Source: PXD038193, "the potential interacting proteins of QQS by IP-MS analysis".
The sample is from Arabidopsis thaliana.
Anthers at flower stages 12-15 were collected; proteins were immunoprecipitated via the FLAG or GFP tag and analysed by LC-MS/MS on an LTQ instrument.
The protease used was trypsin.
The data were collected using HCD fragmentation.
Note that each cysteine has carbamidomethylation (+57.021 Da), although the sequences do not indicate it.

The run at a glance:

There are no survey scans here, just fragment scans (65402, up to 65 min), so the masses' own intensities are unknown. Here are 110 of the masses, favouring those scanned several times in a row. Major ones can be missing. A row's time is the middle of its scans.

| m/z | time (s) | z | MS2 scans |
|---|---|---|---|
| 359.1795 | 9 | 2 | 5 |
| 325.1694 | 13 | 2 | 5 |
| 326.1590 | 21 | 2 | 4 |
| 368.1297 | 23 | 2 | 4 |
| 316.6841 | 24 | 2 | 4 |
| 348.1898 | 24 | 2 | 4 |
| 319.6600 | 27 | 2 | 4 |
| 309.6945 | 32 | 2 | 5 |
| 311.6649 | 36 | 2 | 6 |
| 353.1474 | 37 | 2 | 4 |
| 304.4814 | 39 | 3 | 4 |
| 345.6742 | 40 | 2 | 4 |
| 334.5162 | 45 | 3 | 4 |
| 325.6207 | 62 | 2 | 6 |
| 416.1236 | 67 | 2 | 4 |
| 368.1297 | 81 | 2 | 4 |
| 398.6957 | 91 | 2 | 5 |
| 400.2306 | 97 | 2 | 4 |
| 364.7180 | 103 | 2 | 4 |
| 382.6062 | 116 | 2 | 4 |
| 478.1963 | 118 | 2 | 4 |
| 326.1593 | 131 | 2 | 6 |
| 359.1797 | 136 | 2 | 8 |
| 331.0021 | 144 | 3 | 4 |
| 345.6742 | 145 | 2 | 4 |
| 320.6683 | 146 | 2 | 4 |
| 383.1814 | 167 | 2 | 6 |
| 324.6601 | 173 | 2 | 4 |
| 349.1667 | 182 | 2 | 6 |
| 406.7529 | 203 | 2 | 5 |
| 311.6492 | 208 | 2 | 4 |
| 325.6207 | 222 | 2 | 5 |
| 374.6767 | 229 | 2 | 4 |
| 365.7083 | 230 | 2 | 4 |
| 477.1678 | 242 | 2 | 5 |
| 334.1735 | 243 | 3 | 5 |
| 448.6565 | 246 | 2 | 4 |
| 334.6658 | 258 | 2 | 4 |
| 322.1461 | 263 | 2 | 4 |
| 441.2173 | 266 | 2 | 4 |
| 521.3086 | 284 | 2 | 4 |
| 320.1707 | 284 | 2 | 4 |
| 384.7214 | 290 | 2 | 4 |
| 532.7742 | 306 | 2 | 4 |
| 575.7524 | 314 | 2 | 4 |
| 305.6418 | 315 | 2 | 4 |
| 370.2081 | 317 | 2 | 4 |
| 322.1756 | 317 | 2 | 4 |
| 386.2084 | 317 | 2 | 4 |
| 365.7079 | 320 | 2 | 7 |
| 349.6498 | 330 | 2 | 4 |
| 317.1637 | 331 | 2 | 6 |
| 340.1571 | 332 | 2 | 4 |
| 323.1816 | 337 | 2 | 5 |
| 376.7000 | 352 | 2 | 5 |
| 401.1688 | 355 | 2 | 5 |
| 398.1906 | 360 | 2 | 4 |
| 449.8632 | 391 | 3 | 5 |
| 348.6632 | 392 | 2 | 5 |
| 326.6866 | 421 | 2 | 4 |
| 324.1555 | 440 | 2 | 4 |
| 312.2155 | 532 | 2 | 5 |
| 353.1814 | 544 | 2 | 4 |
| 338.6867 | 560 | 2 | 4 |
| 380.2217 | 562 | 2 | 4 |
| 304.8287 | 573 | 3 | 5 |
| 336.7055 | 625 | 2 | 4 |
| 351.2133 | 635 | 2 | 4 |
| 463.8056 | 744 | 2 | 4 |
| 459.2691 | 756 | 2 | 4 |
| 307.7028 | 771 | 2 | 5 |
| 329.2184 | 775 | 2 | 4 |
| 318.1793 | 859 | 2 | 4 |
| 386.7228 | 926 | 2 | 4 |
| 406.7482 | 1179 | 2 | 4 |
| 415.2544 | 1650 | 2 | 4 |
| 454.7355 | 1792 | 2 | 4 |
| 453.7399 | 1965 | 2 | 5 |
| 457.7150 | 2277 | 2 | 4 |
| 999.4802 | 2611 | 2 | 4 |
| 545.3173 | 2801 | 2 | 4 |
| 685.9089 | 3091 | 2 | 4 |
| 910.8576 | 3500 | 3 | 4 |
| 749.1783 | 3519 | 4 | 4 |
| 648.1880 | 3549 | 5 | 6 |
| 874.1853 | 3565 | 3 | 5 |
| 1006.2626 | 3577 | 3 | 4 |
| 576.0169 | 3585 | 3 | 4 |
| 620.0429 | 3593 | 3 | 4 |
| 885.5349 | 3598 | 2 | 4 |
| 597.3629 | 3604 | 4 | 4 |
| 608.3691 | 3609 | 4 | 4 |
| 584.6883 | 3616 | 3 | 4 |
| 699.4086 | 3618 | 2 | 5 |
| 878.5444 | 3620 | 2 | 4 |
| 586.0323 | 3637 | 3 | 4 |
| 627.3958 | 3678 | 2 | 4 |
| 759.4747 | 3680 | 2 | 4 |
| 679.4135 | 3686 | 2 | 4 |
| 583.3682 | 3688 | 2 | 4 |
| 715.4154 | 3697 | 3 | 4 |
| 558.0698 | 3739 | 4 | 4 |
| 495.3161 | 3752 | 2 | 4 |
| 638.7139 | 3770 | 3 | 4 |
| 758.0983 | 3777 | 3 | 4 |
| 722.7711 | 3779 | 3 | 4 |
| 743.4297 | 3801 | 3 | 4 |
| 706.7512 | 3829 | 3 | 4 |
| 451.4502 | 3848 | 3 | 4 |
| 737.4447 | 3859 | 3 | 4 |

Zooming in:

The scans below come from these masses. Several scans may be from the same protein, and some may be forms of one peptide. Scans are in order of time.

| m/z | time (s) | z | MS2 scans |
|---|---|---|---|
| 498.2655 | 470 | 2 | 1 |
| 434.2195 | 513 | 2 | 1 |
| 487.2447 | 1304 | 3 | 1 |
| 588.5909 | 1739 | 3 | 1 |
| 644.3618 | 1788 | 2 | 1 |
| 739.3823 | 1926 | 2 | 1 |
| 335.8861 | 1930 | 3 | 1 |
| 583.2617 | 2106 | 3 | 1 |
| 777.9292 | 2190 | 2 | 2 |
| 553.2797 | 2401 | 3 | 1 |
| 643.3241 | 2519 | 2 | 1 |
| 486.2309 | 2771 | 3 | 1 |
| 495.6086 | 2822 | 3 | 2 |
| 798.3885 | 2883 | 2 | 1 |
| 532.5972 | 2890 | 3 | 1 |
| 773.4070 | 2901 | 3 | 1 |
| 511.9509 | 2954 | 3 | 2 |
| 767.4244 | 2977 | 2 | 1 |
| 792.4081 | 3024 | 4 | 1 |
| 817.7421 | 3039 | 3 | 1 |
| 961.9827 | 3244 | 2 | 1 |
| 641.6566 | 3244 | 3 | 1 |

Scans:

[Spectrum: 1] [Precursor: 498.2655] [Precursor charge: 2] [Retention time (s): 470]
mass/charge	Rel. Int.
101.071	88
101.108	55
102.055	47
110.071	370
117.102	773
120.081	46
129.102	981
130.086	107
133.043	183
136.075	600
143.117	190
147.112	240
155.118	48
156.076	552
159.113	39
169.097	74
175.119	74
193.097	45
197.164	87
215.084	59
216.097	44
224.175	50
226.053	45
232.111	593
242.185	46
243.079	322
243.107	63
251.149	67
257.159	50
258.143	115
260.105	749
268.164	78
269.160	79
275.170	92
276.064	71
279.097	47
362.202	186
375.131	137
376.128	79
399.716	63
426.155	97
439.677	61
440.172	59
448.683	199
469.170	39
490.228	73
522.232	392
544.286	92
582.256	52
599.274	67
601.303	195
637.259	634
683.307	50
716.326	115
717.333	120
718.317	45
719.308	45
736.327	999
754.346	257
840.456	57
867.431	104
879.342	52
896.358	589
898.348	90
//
Peak labels:
m/z 156.076: y1 +H
m/z 269.160: y2 +L
m/z 683.307: y6
m/z 754.346: y7 +A
m/z 867.431: y8 +L
m/z 242.185: b2 +KL
m/z 840.456: b8
m/z 251.149: y2-18
m/z 224.175: b2-18
m/z 101.108: a1
m/z 101.071: imm Q
m/z 110.071: imm H
Likeliest peptide: KLAGDQNLH (80%); anything else (20%)
Protein: hypothetical protein (AT9943_LOCUS19623, A0A7G2FBV7) (or a close relative), if the peptide is right

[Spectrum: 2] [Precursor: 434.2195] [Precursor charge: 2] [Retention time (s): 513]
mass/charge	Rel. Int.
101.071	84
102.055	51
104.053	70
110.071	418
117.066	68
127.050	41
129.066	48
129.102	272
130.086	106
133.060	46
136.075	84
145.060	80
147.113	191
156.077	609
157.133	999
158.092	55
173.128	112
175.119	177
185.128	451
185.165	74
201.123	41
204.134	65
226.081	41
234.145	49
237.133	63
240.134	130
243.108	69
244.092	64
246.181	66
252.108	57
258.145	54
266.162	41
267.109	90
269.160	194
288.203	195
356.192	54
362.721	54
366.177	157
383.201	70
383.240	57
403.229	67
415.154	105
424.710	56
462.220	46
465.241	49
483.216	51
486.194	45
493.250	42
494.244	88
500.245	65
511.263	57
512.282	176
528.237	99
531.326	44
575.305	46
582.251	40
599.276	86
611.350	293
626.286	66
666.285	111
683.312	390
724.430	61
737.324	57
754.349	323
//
Peak labels:
m/z 156.077: y1 +H
m/z 269.160: y2 +L
m/z 383.201: y3 +N
m/z 511.263: y4 +Q
m/z 626.286: y5 +D
m/z 683.312: y6 +G
m/z 754.349: y7 +A
m/z 185.128: b2 +LA
m/z 599.276: b6
m/z 366.177: y3-17
m/z 493.250: y4-18
m/z 494.244: y4-17
m/z 666.285: y6-17
m/z 737.324: y7-17
m/z 582.251: b6-17
m/z 157.133: a2
m/z 129.066: internal AG
m/z 243.108: internal QN
m/z 244.092: internal DQ
m/z 356.192: internal QNL
m/z 415.154: internal GDQN
m/z 101.071: imm Q
m/z 110.071: imm H
Likeliest peptide: LAGDQNLH (99%)
Protein: hypothetical protein (AT9943_LOCUS19623, A0A7G2FBV7) (or a close relative)

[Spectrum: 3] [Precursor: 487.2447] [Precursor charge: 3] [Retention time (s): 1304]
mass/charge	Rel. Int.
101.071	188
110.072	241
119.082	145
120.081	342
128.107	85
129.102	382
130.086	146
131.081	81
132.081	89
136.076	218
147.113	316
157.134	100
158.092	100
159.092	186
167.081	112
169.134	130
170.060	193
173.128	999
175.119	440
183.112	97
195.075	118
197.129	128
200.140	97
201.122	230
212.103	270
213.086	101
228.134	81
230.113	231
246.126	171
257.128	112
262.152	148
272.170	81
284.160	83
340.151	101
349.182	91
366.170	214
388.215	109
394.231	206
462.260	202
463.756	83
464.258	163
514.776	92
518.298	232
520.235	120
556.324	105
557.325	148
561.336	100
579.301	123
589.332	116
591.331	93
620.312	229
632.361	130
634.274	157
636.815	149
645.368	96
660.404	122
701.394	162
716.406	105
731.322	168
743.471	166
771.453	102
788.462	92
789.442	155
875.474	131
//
Peak labels:
m/z 175.119: y1 +R
m/z 262.152: y2 +S
m/z 520.235: y4 +EE
m/z 634.274: y5 +N
m/z 731.322: y6 +P
m/z 366.170: y6^2
m/z 518.298: b4
m/z 158.092: y1-17
m/z 120.081: imm F
Likeliest peptide: KIEFPNPNEESR (99%)
Protein: hypothetical protein (AT9943_LOCUS19623, A0A7G2FBV7) (or a close relative)

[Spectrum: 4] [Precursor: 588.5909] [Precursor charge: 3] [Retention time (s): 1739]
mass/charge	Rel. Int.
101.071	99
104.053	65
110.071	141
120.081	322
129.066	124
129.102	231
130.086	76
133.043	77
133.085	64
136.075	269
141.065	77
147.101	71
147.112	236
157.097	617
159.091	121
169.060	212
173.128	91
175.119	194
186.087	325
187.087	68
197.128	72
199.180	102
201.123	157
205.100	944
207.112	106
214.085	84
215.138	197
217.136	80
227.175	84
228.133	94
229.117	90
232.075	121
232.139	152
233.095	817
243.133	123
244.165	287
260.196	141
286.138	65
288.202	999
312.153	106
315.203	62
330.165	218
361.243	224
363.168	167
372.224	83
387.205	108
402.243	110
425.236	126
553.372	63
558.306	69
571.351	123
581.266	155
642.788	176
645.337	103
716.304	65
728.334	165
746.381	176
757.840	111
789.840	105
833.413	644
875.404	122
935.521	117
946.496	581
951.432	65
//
Peak labels:
m/z 175.119: y1 +R
m/z 232.139: y2 +G
m/z 581.266: y5 +GYE
m/z 728.334: y6 +F
m/z 875.404: y7 +F
m/z 642.788: y11^2
m/z 716.304: y12^2 +M(+15.99)
m/z 789.840: y13^2 +F
m/z 186.087: b2 +GQ
m/z 757.840: y13-64^2
m/z 169.060: b2-17
m/z 101.071: imm Q
m/z 104.053: imm M
m/z 110.071: imm H
m/z 120.081: imm F
m/z 136.075: imm Y
Likeliest peptide: GQFM(+15.99)GQSHFFGYEGR (99%)
Protein: Pyrophosphate--fructose 6-phosphate 1-phosphotransferase subunit beta 1 (PFP-BETA1, Q8W4M5)

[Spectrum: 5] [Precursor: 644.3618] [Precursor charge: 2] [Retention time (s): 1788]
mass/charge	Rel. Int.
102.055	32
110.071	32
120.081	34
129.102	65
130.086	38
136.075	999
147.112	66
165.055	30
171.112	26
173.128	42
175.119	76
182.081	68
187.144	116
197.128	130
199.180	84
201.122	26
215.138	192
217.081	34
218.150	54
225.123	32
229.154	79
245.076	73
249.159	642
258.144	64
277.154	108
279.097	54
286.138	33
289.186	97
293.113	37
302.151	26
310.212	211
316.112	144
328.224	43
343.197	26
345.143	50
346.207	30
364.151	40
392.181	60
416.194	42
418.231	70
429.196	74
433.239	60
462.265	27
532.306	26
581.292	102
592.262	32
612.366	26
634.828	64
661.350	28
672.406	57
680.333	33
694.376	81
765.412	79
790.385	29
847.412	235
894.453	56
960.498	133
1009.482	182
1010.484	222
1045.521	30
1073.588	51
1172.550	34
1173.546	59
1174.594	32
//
Peak labels:
m/z 147.112: y1 +K
m/z 346.207: y3 +AQ
m/z 433.239: y4 +S
m/z 532.306: y5 +V
m/z 661.350: y6 +E
m/z 790.385: y7 +E
m/z 847.412: y8 +G
m/z 960.498: y9 +I
m/z 1073.588: y10 +I
m/z 215.138: b2 +IT
m/z 328.224: b3 +I
m/z 129.102: y1-18
m/z 130.086: y1-17
m/z 258.144: y2-17
m/z 197.128: b2-18
m/z 310.212: b3-18
m/z 187.144: a2
m/z 316.112: internal GEE
m/z 429.196: internal IGEE
m/z 102.055: imm E
Likeliest peptide: ITIIGEEVSAQK (99%)
Protein: Pyrophosphate--fructose 6-phosphate 1-phosphotransferase subunit beta 1 (PFP-BETA1, Q8W4M5)

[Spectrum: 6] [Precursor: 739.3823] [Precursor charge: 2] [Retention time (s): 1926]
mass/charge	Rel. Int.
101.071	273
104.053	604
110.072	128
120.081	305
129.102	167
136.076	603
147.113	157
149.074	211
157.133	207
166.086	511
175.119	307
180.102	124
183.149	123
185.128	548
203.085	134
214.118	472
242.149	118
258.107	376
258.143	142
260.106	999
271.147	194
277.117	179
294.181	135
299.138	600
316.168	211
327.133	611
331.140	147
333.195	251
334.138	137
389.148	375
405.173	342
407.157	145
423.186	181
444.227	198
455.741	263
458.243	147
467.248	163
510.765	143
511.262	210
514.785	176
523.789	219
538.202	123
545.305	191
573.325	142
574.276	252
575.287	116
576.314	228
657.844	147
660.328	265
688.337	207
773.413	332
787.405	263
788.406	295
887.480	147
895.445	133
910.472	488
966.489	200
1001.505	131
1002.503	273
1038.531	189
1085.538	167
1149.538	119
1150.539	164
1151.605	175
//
Peak labels:
m/z 175.119: y1 +R
m/z 545.305: y4 +ELQ
m/z 660.328: y5 +D
m/z 773.413: y6 +L
m/z 910.472: y7 +H
m/z 455.741: y7^2
m/z 1038.531: y8 +Q
m/z 1151.605: y9 +L
m/z 576.314: y9^2
m/z 657.844: y10^2 +Y
m/z 327.133: b2 +YY
m/z 510.765: y8-18^2
m/z 511.262: y8-17^2
m/z 299.138: a2
m/z 101.071: imm Q
m/z 110.072: imm H
m/z 136.076: imm Y
Likeliest peptide: YYLQHLDELQR (90%)
Protein: hypothetical protein (AT9943_LOCUS19623, A0A7G2FBV7)
Probably co-isolated: GGVIM(+15.99)DVVNAEQAR, 2+, precursor 737.87. Ions: b3 214.118, b7 688.337, b8 787.405, y9 1001.505

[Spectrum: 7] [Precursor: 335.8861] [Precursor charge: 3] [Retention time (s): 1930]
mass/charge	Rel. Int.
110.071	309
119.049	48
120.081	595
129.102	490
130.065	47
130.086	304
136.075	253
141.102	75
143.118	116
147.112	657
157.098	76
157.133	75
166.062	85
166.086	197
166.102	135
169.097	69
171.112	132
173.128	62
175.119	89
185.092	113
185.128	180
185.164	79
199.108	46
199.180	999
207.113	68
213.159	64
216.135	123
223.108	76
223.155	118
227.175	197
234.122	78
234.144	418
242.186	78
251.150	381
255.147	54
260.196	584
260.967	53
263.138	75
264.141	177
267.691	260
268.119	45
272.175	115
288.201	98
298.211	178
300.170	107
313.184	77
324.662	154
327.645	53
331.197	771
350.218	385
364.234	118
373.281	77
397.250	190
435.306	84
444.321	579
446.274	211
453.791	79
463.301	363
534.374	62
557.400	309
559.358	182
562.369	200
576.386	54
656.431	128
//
Peak labels:
m/z 147.112: y1 +K
m/z 234.144: y2 +S
m/z 331.197: y3 +P
m/z 166.102: y3^2
m/z 272.175: y5^2 +VL
m/z 656.431: y6 +L
m/z 397.250: y7^2 +H
m/z 453.791: y8^2 +L
m/z 213.159: b2 +VL
m/z 350.218: b3 +H
m/z 463.301: b4 +L
m/z 562.369: b5 +V
m/z 129.102: y1-18
m/z 130.086: y1-17
m/z 216.135: y2-18
m/z 313.184: y3-18
m/z 157.098: y3-18^2
m/z 185.164: a2
m/z 435.306: a4
m/z 534.374: a5
m/z 364.234: internal LHL
m/z 110.071: imm H
Likeliest peptide: VLHLVLPSK (99%)
Protein: hypothetical protein (AT9943_LOCUS19623, A0A7G2FBV7) (or a close relative)

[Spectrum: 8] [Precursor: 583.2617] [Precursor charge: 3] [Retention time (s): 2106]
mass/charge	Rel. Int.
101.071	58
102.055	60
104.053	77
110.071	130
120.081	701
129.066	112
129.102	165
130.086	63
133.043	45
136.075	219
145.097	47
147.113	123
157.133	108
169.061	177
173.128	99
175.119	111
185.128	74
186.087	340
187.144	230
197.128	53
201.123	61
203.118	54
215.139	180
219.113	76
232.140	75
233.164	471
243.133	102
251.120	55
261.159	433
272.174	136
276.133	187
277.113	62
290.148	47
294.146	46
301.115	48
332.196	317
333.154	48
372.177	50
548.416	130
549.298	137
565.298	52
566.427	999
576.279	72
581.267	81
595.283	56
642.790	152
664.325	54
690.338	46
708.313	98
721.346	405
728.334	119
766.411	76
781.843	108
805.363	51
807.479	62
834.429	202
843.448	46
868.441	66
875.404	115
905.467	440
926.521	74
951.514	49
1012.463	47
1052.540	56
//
Against scan 4, the neutral mass is about 15.99 Da lighter. Recurring here: that scan's b2, y1, y2, y5, y6, y7 and y11^2. Moved by the same mass, divided by the ion's charge: that scan's y12^2 to 708.313, y13^2 to 781.843.
Peak labels:
m/z 175.119: y1 +R
m/z 232.140: y2 +G
m/z 581.267: y5 +GYE
m/z 728.334: y6 +F
m/z 875.404: y7 +F
m/z 1012.463: y8 +H
m/z 642.790: y11^2 +GQS
m/z 708.313: y12^2 +M
m/z 781.843: y13^2 +F
m/z 186.087: b2 +GQ
m/z 333.154: b3 +F
m/z 169.061: b2-17
m/z 101.071: imm Q
m/z 102.055: imm E
m/z 104.053: imm M
m/z 110.071: imm H
m/z 120.081: imm F
m/z 136.075: imm Y
Likeliest peptide: GQFMGQSHFFGYEGR (99%)
Protein: Pyrophosphate--fructose 6-phosphate 1-phosphotransferase subunit beta 1 (PFP-BETA1, Q8W4M5)

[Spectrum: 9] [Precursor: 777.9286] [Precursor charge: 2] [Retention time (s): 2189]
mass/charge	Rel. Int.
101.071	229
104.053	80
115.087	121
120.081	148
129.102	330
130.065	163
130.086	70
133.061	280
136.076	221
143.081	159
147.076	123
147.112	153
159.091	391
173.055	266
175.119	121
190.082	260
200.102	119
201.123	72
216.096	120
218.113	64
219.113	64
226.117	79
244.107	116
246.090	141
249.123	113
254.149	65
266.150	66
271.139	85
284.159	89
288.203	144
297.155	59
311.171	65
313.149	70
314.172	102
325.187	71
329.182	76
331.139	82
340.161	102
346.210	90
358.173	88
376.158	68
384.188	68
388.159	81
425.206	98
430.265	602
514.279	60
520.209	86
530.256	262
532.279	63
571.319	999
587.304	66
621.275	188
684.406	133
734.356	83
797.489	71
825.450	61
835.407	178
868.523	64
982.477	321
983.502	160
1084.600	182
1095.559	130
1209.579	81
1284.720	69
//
Peak labels:
m/z 147.112: y1 +K
m/z 346.210: y3 +AQ
m/z 571.319: y5 +PQ
m/z 684.406: y6 +I
m/z 797.489: y7 +L
m/z 868.523: y8 +A
m/z 1084.600: y10 +TD
m/z 1284.720: y12 +SL
m/z 143.081: b2 +AA
m/z 271.139: b3 +Q
m/z 358.173: b4 +S
m/z 129.102: y1-18
m/z 130.086: y1-17
m/z 329.182: y3-17
m/z 340.161: b4-18
m/z 115.087: a2
m/z 297.155: internal PQA
m/z 101.071: imm Q
Likeliest peptide: AAQSLTDALIPQAQK (99%)
Protein: Carbon catabolite repressor protein 4 homolog 2 (CCR4-2, Q9M2F8)

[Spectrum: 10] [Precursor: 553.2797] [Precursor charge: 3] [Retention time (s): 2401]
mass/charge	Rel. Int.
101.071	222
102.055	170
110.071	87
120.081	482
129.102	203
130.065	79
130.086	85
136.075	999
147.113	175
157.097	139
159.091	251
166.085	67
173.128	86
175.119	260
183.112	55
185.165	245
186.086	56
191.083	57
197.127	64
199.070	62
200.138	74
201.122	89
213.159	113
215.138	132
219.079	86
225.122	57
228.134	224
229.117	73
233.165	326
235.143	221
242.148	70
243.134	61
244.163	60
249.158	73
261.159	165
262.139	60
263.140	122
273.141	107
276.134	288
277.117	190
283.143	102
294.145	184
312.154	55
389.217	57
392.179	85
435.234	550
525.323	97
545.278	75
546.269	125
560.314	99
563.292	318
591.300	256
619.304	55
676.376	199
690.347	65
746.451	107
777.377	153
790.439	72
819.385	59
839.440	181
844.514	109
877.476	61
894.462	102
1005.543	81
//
Peak labels:
m/z 175.119: y1 +R
m/z 435.234: y3 +PY
m/z 563.292: y4 +Q
m/z 676.376: y5 +I
m/z 839.440: y6 +Y
m/z 263.140: b2 +YV
m/z 392.179: b3 +E
m/z 619.304: b5 +LN
m/z 690.347: b6 +A
m/z 819.385: b7 +E
m/z 545.278: y4-18
m/z 546.269: y4-17
m/z 235.143: a2
m/z 101.071: imm Q
m/z 102.055: imm E
m/z 136.075: imm Y
Likeliest peptide: YVELNAEYIQPYR (99%)
Protein: Pyrophosphate--fructose 6-phosphate 1-phosphotransferase subunit beta 1 (PFP-BETA1, Q8W4M5)

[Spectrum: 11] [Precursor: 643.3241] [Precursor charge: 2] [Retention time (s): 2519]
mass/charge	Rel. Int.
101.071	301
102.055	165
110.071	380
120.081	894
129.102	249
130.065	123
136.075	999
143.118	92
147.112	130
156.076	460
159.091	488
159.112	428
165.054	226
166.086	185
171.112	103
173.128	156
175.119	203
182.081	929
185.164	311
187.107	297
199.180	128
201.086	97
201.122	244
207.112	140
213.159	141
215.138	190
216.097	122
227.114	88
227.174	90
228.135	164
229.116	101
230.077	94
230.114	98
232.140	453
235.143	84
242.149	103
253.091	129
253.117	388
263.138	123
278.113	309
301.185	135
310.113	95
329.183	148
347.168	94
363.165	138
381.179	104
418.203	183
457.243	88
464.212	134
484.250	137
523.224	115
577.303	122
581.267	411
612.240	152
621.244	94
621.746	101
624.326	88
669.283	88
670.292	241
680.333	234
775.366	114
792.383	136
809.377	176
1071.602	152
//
Peak labels:
m/z 182.081: y1 +Y
m/z 253.117: y2 +A
m/z 381.179: y3 +Q
m/z 187.107: b2 +SV
m/z 464.212: b4 +YN
m/z 577.303: b5 +I
m/z 792.383: b8 +TGG
m/z 363.165: y3-18
m/z 775.366: b8-17
m/z 159.112: a2
m/z 216.097: internal TGG
m/z 228.135: internal GGI
m/z 329.183: internal NIT
m/z 101.071: imm Q
m/z 136.075: imm Y
Likeliest peptide: SVYNITGGIQAY (99%)
Protein: Rhodanese-like/PpiC domain-containing protein 12, chloroplastic (At5g19370, Q93WI0)

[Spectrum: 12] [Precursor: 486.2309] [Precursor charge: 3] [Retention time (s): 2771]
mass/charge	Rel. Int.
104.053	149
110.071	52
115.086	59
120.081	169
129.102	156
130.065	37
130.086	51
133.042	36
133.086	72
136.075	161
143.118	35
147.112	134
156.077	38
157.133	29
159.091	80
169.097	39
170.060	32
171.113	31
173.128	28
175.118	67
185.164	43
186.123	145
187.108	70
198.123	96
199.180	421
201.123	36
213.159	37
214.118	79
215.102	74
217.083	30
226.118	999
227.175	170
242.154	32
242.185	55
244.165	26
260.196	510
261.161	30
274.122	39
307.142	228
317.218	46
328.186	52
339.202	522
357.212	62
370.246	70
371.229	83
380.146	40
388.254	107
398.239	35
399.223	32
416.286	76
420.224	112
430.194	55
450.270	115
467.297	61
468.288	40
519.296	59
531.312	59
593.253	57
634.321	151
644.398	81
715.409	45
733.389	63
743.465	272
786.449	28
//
Peak labels:
m/z 147.112: y1 +K
m/z 307.142: y2 +C
m/z 420.224: y3 +I
m/z 519.296: y4 +V
m/z 634.321: y5 +D
m/z 733.389: y6 +V
m/z 214.118: b2 +NV
m/z 430.194: b4 +TD
m/z 593.253: b5 +Y
m/z 129.102: y1-18
m/z 130.086: y1-17
m/z 186.123: a2
m/z 328.186: internal DVI
m/z 380.146: internal TDY
m/z 104.053: imm M
m/z 133.042: imm C(cam)
m/z 136.075: imm Y
Likeliest peptide: NVTDYMVDVICK (99%)
Protein: Pyrophosphate--fructose 6-phosphate 1-phosphotransferase subunit beta 1 (PFP-BETA1, Q8W4M5)

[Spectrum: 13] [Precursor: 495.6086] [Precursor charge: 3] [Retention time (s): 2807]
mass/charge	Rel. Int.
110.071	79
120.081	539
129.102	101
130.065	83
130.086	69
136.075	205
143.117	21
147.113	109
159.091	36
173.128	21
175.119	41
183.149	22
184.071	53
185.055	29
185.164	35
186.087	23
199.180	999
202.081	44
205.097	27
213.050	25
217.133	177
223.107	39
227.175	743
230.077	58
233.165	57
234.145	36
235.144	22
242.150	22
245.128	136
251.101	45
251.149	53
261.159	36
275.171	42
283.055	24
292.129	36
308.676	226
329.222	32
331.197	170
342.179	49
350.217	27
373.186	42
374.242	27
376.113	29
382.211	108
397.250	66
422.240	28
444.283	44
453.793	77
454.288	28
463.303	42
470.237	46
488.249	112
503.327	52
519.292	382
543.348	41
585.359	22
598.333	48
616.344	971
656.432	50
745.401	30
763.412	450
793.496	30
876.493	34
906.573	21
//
Against scan 7, this peptide measures about 479.17 Da heavier. Recurring here: scan 7's y1, y2, y3, y6, y7^2 and y8^2.
Peak labels:
m/z 147.113: y1 +K
m/z 234.145: y2 +S
m/z 331.197: y3 +P
m/z 444.283: y4 +L
m/z 543.348: y5 +V
m/z 656.432: y6 +L
m/z 793.496: y7 +H
m/z 397.250: y7^2
m/z 906.573: y8 +L
m/z 453.793: y8^2
m/z 503.327: y9^2 +V
m/z 230.077: b2 +ND
m/z 129.102: y1-18
m/z 130.086: y1-17
m/z 213.050: b2-17
m/z 202.081: a2
m/z 110.071: imm H
m/z 136.075: imm Y
Likeliest peptide: NDSYVLHLVLPSK (99%)
Protein: hypothetical protein (AT9943_LOCUS19623, A0A7G2FBV7) (or a close relative)

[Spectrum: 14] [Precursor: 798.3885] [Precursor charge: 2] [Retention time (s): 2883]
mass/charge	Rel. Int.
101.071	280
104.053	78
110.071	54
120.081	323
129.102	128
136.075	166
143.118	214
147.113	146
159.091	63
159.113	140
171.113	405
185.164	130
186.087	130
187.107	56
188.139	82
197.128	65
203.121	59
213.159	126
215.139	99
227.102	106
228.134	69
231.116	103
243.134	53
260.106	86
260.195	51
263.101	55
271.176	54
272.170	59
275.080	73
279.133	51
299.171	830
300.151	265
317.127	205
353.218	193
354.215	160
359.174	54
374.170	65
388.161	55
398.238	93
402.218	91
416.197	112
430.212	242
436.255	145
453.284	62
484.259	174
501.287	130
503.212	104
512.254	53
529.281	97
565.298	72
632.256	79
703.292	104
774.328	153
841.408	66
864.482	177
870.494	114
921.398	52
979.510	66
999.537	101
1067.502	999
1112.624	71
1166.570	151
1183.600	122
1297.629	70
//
Peak labels:
m/z 147.113: y1 +K
m/z 436.255: y4 +AAF
m/z 565.298: y5 +E
m/z 841.408: y7 +FE
m/z 1067.502: y9 +PE
m/z 1166.570: y10 +V
m/z 171.113: b2 +LG
m/z 299.171: b3 +Q
m/z 430.212: b4 +M
m/z 529.281: b5 +V
m/z 129.102: y1-18
m/z 512.254: b5-17
m/z 143.118: a2
m/z 271.176: a3
m/z 402.218: a4
m/z 501.287: a5
m/z 186.087: internal GQ
m/z 197.128: internal VP
m/z 203.121: internal MV-28
m/z 227.102: internal PE
m/z 231.116: internal MV
m/z 260.106: internal QM
m/z 317.127: internal GQM
m/z 359.174: internal QMV
m/z 374.170: internal PEF
m/z 416.197: internal GQMV
m/z 503.212: internal PEFE
m/z 632.256: internal PEFEE
m/z 703.292: internal PEFEEA
m/z 101.071: imm Q
m/z 104.053: imm M
m/z 120.081: imm F
Likeliest peptide: LGQMVPEFEEAAFK (99%)
Protein: Rhodanese-like/PpiC domain-containing protein 12, chloroplastic (At5g19370, Q93WI0)

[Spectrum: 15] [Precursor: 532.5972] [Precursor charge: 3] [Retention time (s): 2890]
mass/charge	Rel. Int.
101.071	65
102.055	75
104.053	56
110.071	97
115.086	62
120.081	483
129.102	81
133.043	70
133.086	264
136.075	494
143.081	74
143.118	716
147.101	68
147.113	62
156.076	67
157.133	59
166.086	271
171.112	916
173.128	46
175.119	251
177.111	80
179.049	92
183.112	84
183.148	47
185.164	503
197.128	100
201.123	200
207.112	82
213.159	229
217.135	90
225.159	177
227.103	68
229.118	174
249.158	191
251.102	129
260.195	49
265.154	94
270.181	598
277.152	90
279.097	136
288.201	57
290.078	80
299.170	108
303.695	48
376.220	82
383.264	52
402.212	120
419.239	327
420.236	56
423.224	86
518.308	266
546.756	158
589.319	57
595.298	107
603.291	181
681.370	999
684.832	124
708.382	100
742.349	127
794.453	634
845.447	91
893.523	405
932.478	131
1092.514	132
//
Same neutral mass as scan 14, in a different charge state and at about the same time. The peaks in common include that scan's b2, b3 and y1.
Peak labels:
m/z 147.113: y1 +K
m/z 183.112: y3^2 +AF
m/z 171.112: b2 +LG
m/z 299.170: b3 +Q
m/z 129.102: y1-18
m/z 277.152: y2-17
m/z 143.118: a2
m/z 101.071: imm Q
m/z 102.055: imm E
m/z 104.053: imm M
m/z 120.081: imm F
Likeliest peptide: LGQMVPEFEEAAFK (80%); anything else (20%)
Protein: Rhodanese-like/PpiC domain-containing protein 12, chloroplastic (At5g19370, Q93WI0), if the peptide is right

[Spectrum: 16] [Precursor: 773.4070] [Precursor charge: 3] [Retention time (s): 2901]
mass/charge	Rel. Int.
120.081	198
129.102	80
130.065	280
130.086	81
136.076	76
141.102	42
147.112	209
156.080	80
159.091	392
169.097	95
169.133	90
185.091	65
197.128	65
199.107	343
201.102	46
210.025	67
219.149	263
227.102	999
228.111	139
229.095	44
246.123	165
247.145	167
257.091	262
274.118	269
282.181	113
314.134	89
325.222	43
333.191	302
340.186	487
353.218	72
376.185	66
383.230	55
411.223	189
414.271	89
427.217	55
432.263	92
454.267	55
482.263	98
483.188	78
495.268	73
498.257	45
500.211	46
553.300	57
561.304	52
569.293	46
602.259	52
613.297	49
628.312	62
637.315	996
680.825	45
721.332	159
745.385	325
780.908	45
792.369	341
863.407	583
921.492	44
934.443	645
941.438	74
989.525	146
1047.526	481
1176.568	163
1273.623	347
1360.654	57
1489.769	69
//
Peak labels:
m/z 147.112: y1 +K
m/z 1489.769: y13
m/z 745.385: y13^2
m/z 780.908: y14^2 +A
m/z 921.492: y17^2 +PAL
m/z 247.145: b2 +FV
m/z 376.185: b3 +E
m/z 129.102: y1-18
m/z 130.086: y1-17
m/z 219.149: a2
m/z 120.081: imm F
Likeliest peptide: FVETPALAPPEVHIDIADQQK (75%); anything else (25%)
Protein: hypothetical protein (AT9943_LOCUS19623, A0A7G2FBV7), if the peptide is right

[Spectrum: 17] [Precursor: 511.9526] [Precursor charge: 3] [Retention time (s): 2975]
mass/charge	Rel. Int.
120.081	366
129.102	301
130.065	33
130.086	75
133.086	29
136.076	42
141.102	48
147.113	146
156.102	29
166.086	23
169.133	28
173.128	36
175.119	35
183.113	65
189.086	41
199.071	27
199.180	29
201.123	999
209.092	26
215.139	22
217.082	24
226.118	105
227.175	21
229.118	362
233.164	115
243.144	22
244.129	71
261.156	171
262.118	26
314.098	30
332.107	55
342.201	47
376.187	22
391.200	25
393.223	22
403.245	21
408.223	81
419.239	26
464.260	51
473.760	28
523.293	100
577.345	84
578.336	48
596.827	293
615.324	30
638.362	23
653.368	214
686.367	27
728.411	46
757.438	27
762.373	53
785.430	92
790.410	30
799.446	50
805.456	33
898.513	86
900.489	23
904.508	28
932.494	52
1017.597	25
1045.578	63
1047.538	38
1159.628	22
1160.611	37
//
Peak labels:
m/z 147.113: y1 +K
m/z 261.156: y2 +N
m/z 408.223: y3 +F
m/z 790.410: y7
m/z 473.760: y8^2 +R
m/z 1045.578: y9 +V
m/z 523.293: y9^2
m/z 596.827: y10^2 +F
m/z 653.368: y11^2 +L
m/z 229.118: b2 +DL
m/z 342.201: b3 +L
m/z 129.102: y1-18
m/z 130.086: y1-17
m/z 243.144: y2-18
m/z 244.129: y2-17
m/z 391.200: y3-17
m/z 201.123: a2
m/z 199.180: internal LL-28
m/z 227.175: internal LL
m/z 262.118: internal FN
m/z 403.245: internal FVR
m/z 120.081: imm F
Likeliest peptide: DLLFVRPDAVFNK (99%)
Protein: glucose-6-phosphate 1-epimerase (At5g66530, Q9FJY6)

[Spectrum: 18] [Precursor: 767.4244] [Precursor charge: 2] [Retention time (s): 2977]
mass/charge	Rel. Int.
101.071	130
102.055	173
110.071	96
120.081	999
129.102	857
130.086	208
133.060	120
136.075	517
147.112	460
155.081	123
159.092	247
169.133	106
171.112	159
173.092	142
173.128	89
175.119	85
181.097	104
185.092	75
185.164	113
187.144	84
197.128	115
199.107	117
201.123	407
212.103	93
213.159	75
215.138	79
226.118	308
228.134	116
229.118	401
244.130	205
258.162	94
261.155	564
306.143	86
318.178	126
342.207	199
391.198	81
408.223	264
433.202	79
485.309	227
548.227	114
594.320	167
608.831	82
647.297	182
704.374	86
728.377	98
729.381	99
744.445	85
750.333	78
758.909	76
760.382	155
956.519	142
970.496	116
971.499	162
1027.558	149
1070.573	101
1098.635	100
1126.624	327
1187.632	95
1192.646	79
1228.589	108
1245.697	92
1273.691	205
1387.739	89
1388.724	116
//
Same neutral mass as scan 17, at another charge and at about the same time. The peaks in common include that scan's b2, y1, y2 and y3.
Peak labels:
m/z 147.112: y1 +K
m/z 261.155: y2 +N
m/z 408.223: y3 +F
m/z 1192.646: y10
m/z 229.118: b2 +DL
m/z 744.445: b6
m/z 956.519: b8 +PD
m/z 1027.558: b9 +A
m/z 1126.624: b10 +V
m/z 1273.691: b11 +F
m/z 1387.739: b12 +N
m/z 129.102: y1-18
m/z 130.086: y1-17
m/z 244.130: y2-17
m/z 391.198: y3-17
m/z 201.123: a2
m/z 1098.635: a10
m/z 1245.697: a11
m/z 758.909: parent-17^2
m/z 171.112: internal AV
m/z 120.081: imm F
Likeliest peptide: DLLFVRPDAVFNK (99%)
Protein: glucose-6-phosphate 1-epimerase (At5g66530, Q9FJY6)

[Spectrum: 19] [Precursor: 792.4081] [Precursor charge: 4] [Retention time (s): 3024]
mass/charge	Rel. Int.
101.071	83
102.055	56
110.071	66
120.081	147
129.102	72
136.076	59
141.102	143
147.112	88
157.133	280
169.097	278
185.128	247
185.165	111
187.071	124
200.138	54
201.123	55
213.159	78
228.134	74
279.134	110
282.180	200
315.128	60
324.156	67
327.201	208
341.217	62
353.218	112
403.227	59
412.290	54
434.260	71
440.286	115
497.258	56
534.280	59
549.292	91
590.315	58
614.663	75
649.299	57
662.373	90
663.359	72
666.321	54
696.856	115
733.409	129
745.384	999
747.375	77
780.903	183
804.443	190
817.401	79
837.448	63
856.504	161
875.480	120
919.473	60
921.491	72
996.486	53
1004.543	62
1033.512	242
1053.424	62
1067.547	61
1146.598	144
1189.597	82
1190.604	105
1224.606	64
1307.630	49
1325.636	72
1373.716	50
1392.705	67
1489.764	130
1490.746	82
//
Peak labels:
m/z 147.112: y1 +K
m/z 403.227: y3 +QQ
m/z 817.401: y7
m/z 1067.547: y9 +HI
m/z 534.280: y9^2
m/z 1392.705: y12 +PEV
m/z 696.856: y12^2
m/z 1489.764: y13 +P
m/z 745.384: y13^2
m/z 497.258: y13^3
m/z 780.903: y14^2 +A
m/z 837.448: y15^2 +L
m/z 921.491: y17^2 +PA
m/z 614.663: y17^3
m/z 185.128: b2 +LA
m/z 996.486: b9
m/z 1224.606: b11 +VE
m/z 1325.636: b12 +T
m/z 747.375: b14^2 +PA
m/z 129.102: y1-18
m/z 1307.630: b12-18
m/z 157.133: a2
m/z 141.102: internal PA-28
m/z 169.097: internal PA
m/z 187.071: internal AD
m/z 200.138: internal NL-28
m/z 228.134: internal NL
m/z 282.180: internal PAL
m/z 315.128: internal ADQ
m/z 324.156: internal PPE
m/z 353.218: internal PALA
m/z 101.071: imm Q
m/z 102.055: imm E
m/z 110.071: imm H
m/z 120.081: imm F
Likeliest peptide: LAGDQNLHFVETPALAPPEVHIDIADQQK (90%)
Protein: hypothetical protein (AT9943_LOCUS19623, A0A7G2FBV7)
Probably co-isolated: QFSGFVSDDSIGEQAAALDSSLK, 3+, precursor 791.38. Ions: y4 434.260, y6 662.373, b6 666.321, y7 733.409, y8 804.443, y9 875.480, y12 1189.597

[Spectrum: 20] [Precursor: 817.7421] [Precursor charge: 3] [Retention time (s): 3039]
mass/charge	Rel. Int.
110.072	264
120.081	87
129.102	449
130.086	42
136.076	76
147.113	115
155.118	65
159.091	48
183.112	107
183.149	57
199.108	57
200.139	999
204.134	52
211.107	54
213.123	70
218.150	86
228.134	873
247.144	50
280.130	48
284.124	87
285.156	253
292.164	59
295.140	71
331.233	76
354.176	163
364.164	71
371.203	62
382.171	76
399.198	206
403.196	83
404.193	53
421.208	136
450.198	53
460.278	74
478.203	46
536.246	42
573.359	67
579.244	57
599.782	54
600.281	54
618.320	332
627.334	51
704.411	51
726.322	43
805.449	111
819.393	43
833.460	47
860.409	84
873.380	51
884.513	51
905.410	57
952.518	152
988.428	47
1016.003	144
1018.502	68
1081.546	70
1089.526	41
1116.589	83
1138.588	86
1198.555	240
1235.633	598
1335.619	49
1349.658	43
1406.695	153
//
Peak labels:
m/z 147.113: y1 +K
m/z 204.134: y2 +G
m/z 364.164: y3 +C
m/z 478.203: y4 +N
m/z 726.322: y6 +FT
m/z 988.428: y8 +DF
m/z 1198.555: y10 +PL
m/z 599.782: y10^2
m/z 1335.619: y11 +H
m/z 860.409: y15^2
m/z 1016.003: y18^2 +PTI
m/z 292.164: b2 +KY
m/z 421.208: b3 +E
m/z 211.107: b3^2
m/z 1116.589: b10
m/z 627.334: b11^2 +H
m/z 129.102: y1-18
m/z 130.086: y1-17
m/z 403.196: b3-18
m/z 1235.633: b11-18
m/z 618.320: b11-18^2
m/z 110.072: imm H
m/z 120.081: imm F
m/z 136.076: imm Y
m/z 600.281: y10^2+i
Likeliest peptide: KYEPTIGVEVHPLDFFTNCGK (99%)
Protein: hypothetical protein (AT9943_LOCUS19623, A0A7G2FBV7) (or a close relative)

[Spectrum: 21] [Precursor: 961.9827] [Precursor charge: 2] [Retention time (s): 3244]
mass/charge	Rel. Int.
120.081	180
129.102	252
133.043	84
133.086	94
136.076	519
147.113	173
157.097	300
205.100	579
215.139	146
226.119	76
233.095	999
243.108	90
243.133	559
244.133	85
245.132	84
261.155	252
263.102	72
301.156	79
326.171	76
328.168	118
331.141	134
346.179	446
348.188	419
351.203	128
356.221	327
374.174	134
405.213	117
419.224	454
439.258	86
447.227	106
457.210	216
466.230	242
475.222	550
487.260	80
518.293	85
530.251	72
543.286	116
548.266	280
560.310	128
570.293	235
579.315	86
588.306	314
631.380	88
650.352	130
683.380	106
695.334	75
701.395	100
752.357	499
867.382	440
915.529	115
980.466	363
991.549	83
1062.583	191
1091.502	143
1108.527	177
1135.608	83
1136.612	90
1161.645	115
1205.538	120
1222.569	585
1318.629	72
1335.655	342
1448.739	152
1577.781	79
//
Peak labels:
m/z 147.113: y1 +K
m/z 261.155: y2 +N
m/z 348.188: y3 +S
m/z 419.224: y4 +A
m/z 548.266: y5 +E
m/z 695.334: y6 +F
m/z 752.357: y7 +G
m/z 867.382: y8 +D
m/z 980.466: y9 +L
m/z 1108.527: y10 +Q
m/z 1222.569: y11 +N
m/z 1335.655: y12 +L
m/z 1448.739: y13 +L
m/z 1577.781: y14 +E
m/z 233.095: b2 +TM
m/z 346.179: b3 +L
m/z 475.222: b4 +E
m/z 588.306: b5 +L
m/z 701.395: b6 +L
m/z 129.102: y1-18
m/z 1091.502: y10-17
m/z 1205.538: y11-17
m/z 1318.629: y12-17
m/z 328.168: b3-18
m/z 457.210: b4-18
m/z 570.293: b5-18
m/z 683.380: b6-18
m/z 205.100: a2
m/z 447.227: a4
m/z 560.310: a5
m/z 215.139: internal LE-28
m/z 243.108: internal NQ
m/z 243.133: internal LE
m/z 245.132: internal ML
m/z 356.221: internal LEL
m/z 374.174: internal MLE
m/z 487.260: internal MLEL
m/z 120.081: imm F
Likeliest peptide: TMLELLNQLDGFEASNK (99%)
Protein: hypothetical protein (AT9943_LOCUS19623, A0A7G2FBV7) (or a close relative)

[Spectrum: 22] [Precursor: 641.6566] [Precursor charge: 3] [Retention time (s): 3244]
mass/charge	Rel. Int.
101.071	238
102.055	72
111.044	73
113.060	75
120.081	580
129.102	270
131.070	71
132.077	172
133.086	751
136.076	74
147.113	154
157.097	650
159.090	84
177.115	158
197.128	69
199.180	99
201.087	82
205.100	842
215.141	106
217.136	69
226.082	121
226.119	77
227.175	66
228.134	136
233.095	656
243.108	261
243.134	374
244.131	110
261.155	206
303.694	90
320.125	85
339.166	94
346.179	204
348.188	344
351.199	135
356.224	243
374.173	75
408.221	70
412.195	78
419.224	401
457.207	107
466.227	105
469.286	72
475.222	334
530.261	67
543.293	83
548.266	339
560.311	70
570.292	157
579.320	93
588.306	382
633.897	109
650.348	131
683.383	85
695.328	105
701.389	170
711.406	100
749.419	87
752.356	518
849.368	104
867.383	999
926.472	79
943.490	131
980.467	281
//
Same neutral mass as scan 21, in a different charge state and at about the same time. Recurring here: scan 21's y2, y3, y4, y5, y6, y7, y8 and y9.
Peak labels:
m/z 147.113: y1 +K
m/z 261.155: y2 +N
m/z 348.188: y3 +S
m/z 419.224: y4 +A
m/z 548.266: y5 +E
m/z 695.328: y6 +F
m/z 752.356: y7 +G
m/z 867.383: y8 +D
m/z 980.467: y9 +L
m/z 233.095: b2 +TM
m/z 346.179: b3 +L
m/z 475.222: b4 +E
m/z 588.306: b5 +L
m/z 701.389: b6 +L
m/z 943.490: b8 +NQ
m/z 129.102: y1-18
m/z 244.131: y2-17
m/z 530.261: y5-18
m/z 339.166: y6-18^2
m/z 849.368: y8-18
m/z 457.207: b4-18
m/z 570.292: b5-18
m/z 683.383: b6-18
m/z 926.472: b8-17
m/z 205.100: a2
m/z 560.311: a5
m/z 199.180: internal LL-28
m/z 201.087: internal EA
m/z 227.175: internal LL
m/z 228.134: internal LN
m/z 243.108: internal NQ
m/z 243.134: internal LE
m/z 320.125: internal DGF
m/z 374.173: internal MLE
m/z 101.071: imm Q
m/z 102.055: imm E
m/z 120.081: imm F
Likeliest peptide: TMLELLNQLDGFEASNK (99%)
Protein: hypothetical protein (AT9943_LOCUS19623, A0A7G2FBV7) (or a close relative)

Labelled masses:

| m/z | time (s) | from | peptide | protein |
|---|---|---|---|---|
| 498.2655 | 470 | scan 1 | KLAGDQNLH (uncertain) | hypothetical protein (A0A7G2FBV7) (or a close relative), if the peptide is right |
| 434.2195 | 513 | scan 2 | LAGDQNLH | hypothetical protein (A0A7G2FBV7) (or a close relative) |
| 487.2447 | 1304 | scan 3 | KIEFPNPNEESR | hypothetical protein (A0A7G2FBV7) (or a close relative) |
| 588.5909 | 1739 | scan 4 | GQFM(+15.99)GQSHFFGYEGR | PFP-BETA1 |
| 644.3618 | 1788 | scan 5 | ITIIGEEVSAQK | PFP-BETA1 |
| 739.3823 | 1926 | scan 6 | YYLQHLDELQR | hypothetical protein (A0A7G2FBV7) |
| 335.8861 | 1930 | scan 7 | VLHLVLPSK | hypothetical protein (A0A7G2FBV7) (or a close relative) |
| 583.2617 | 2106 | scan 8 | GQFMGQSHFFGYEGR | PFP-BETA1 |
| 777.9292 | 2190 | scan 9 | AAQSLTDALIPQAQK | CCR4-2 |
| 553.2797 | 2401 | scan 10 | YVELNAEYIQPYR | PFP-BETA1 |
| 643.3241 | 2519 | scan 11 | SVYNITGGIQAY | At5g19370 |
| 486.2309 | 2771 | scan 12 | NVTDYMVDVICK | PFP-BETA1 |
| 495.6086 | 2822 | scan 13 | NDSYVLHLVLPSK | hypothetical protein (A0A7G2FBV7) (or a close relative) |
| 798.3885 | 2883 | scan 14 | LGQMVPEFEEAAFK | At5g19370 |
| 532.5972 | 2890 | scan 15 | LGQMVPEFEEAAFK (uncertain) | At5g19370, if the peptide is right |
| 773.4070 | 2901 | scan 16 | FVETPALAPPEVHIDIADQQK (uncertain) | hypothetical protein (A0A7G2FBV7), if the peptide is right |
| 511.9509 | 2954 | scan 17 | DLLFVRPDAVFNK | glucose-6-phosphate 1-epimerase (Q9FJY6) |
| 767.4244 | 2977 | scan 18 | DLLFVRPDAVFNK | glucose-6-phosphate 1-epimerase (Q9FJY6) |
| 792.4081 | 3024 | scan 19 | LAGDQNLHFVETPALAPPEVHIDIADQQK | hypothetical protein (A0A7G2FBV7) |
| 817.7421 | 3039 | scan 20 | KYEPTIGVEVHPLDFFTNCGK | hypothetical protein (A0A7G2FBV7) (or a close relative) |
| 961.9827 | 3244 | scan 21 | TMLELLNQLDGFEASNK | hypothetical protein (A0A7G2FBV7) (or a close relative) |
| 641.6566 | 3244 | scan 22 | TMLELLNQLDGFEASNK | hypothetical protein (A0A7G2FBV7) (or a close relative) |

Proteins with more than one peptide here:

- Scans 2, 3, 6, 7, 13, 19, 20, 21 and 22: 8 peptides of hypothetical protein (AT9943_LOCUS19623, A0A7G2FBV7). These scans cover residues 35-45, 130-142, 264-280, 306-317, 440-460 and 570-598 of its 620 residues. 6 of the peptides could also come from a close relative. Scans 1 and 16 may belong here too.
- Scans 4, 5, 8, 10 and 12: 4 peptides of Pyrophosphate--fructose 6-phosphate 1-phosphotransferase subunit beta 1 (PFP-BETA1, Q8W4M5). These scans cover residues 145-157, 293-304, 309-320 and 429-443 of its 566 residues.
- Scans 11 and 14: 2 peptides of Rhodanese-like/PpiC domain-containing protein 12, chloroplastic (At5g19370, Q93WI0). These scans cover residues 148-161 and 277-288 of its 299 residues. Scan 15 may belong here too.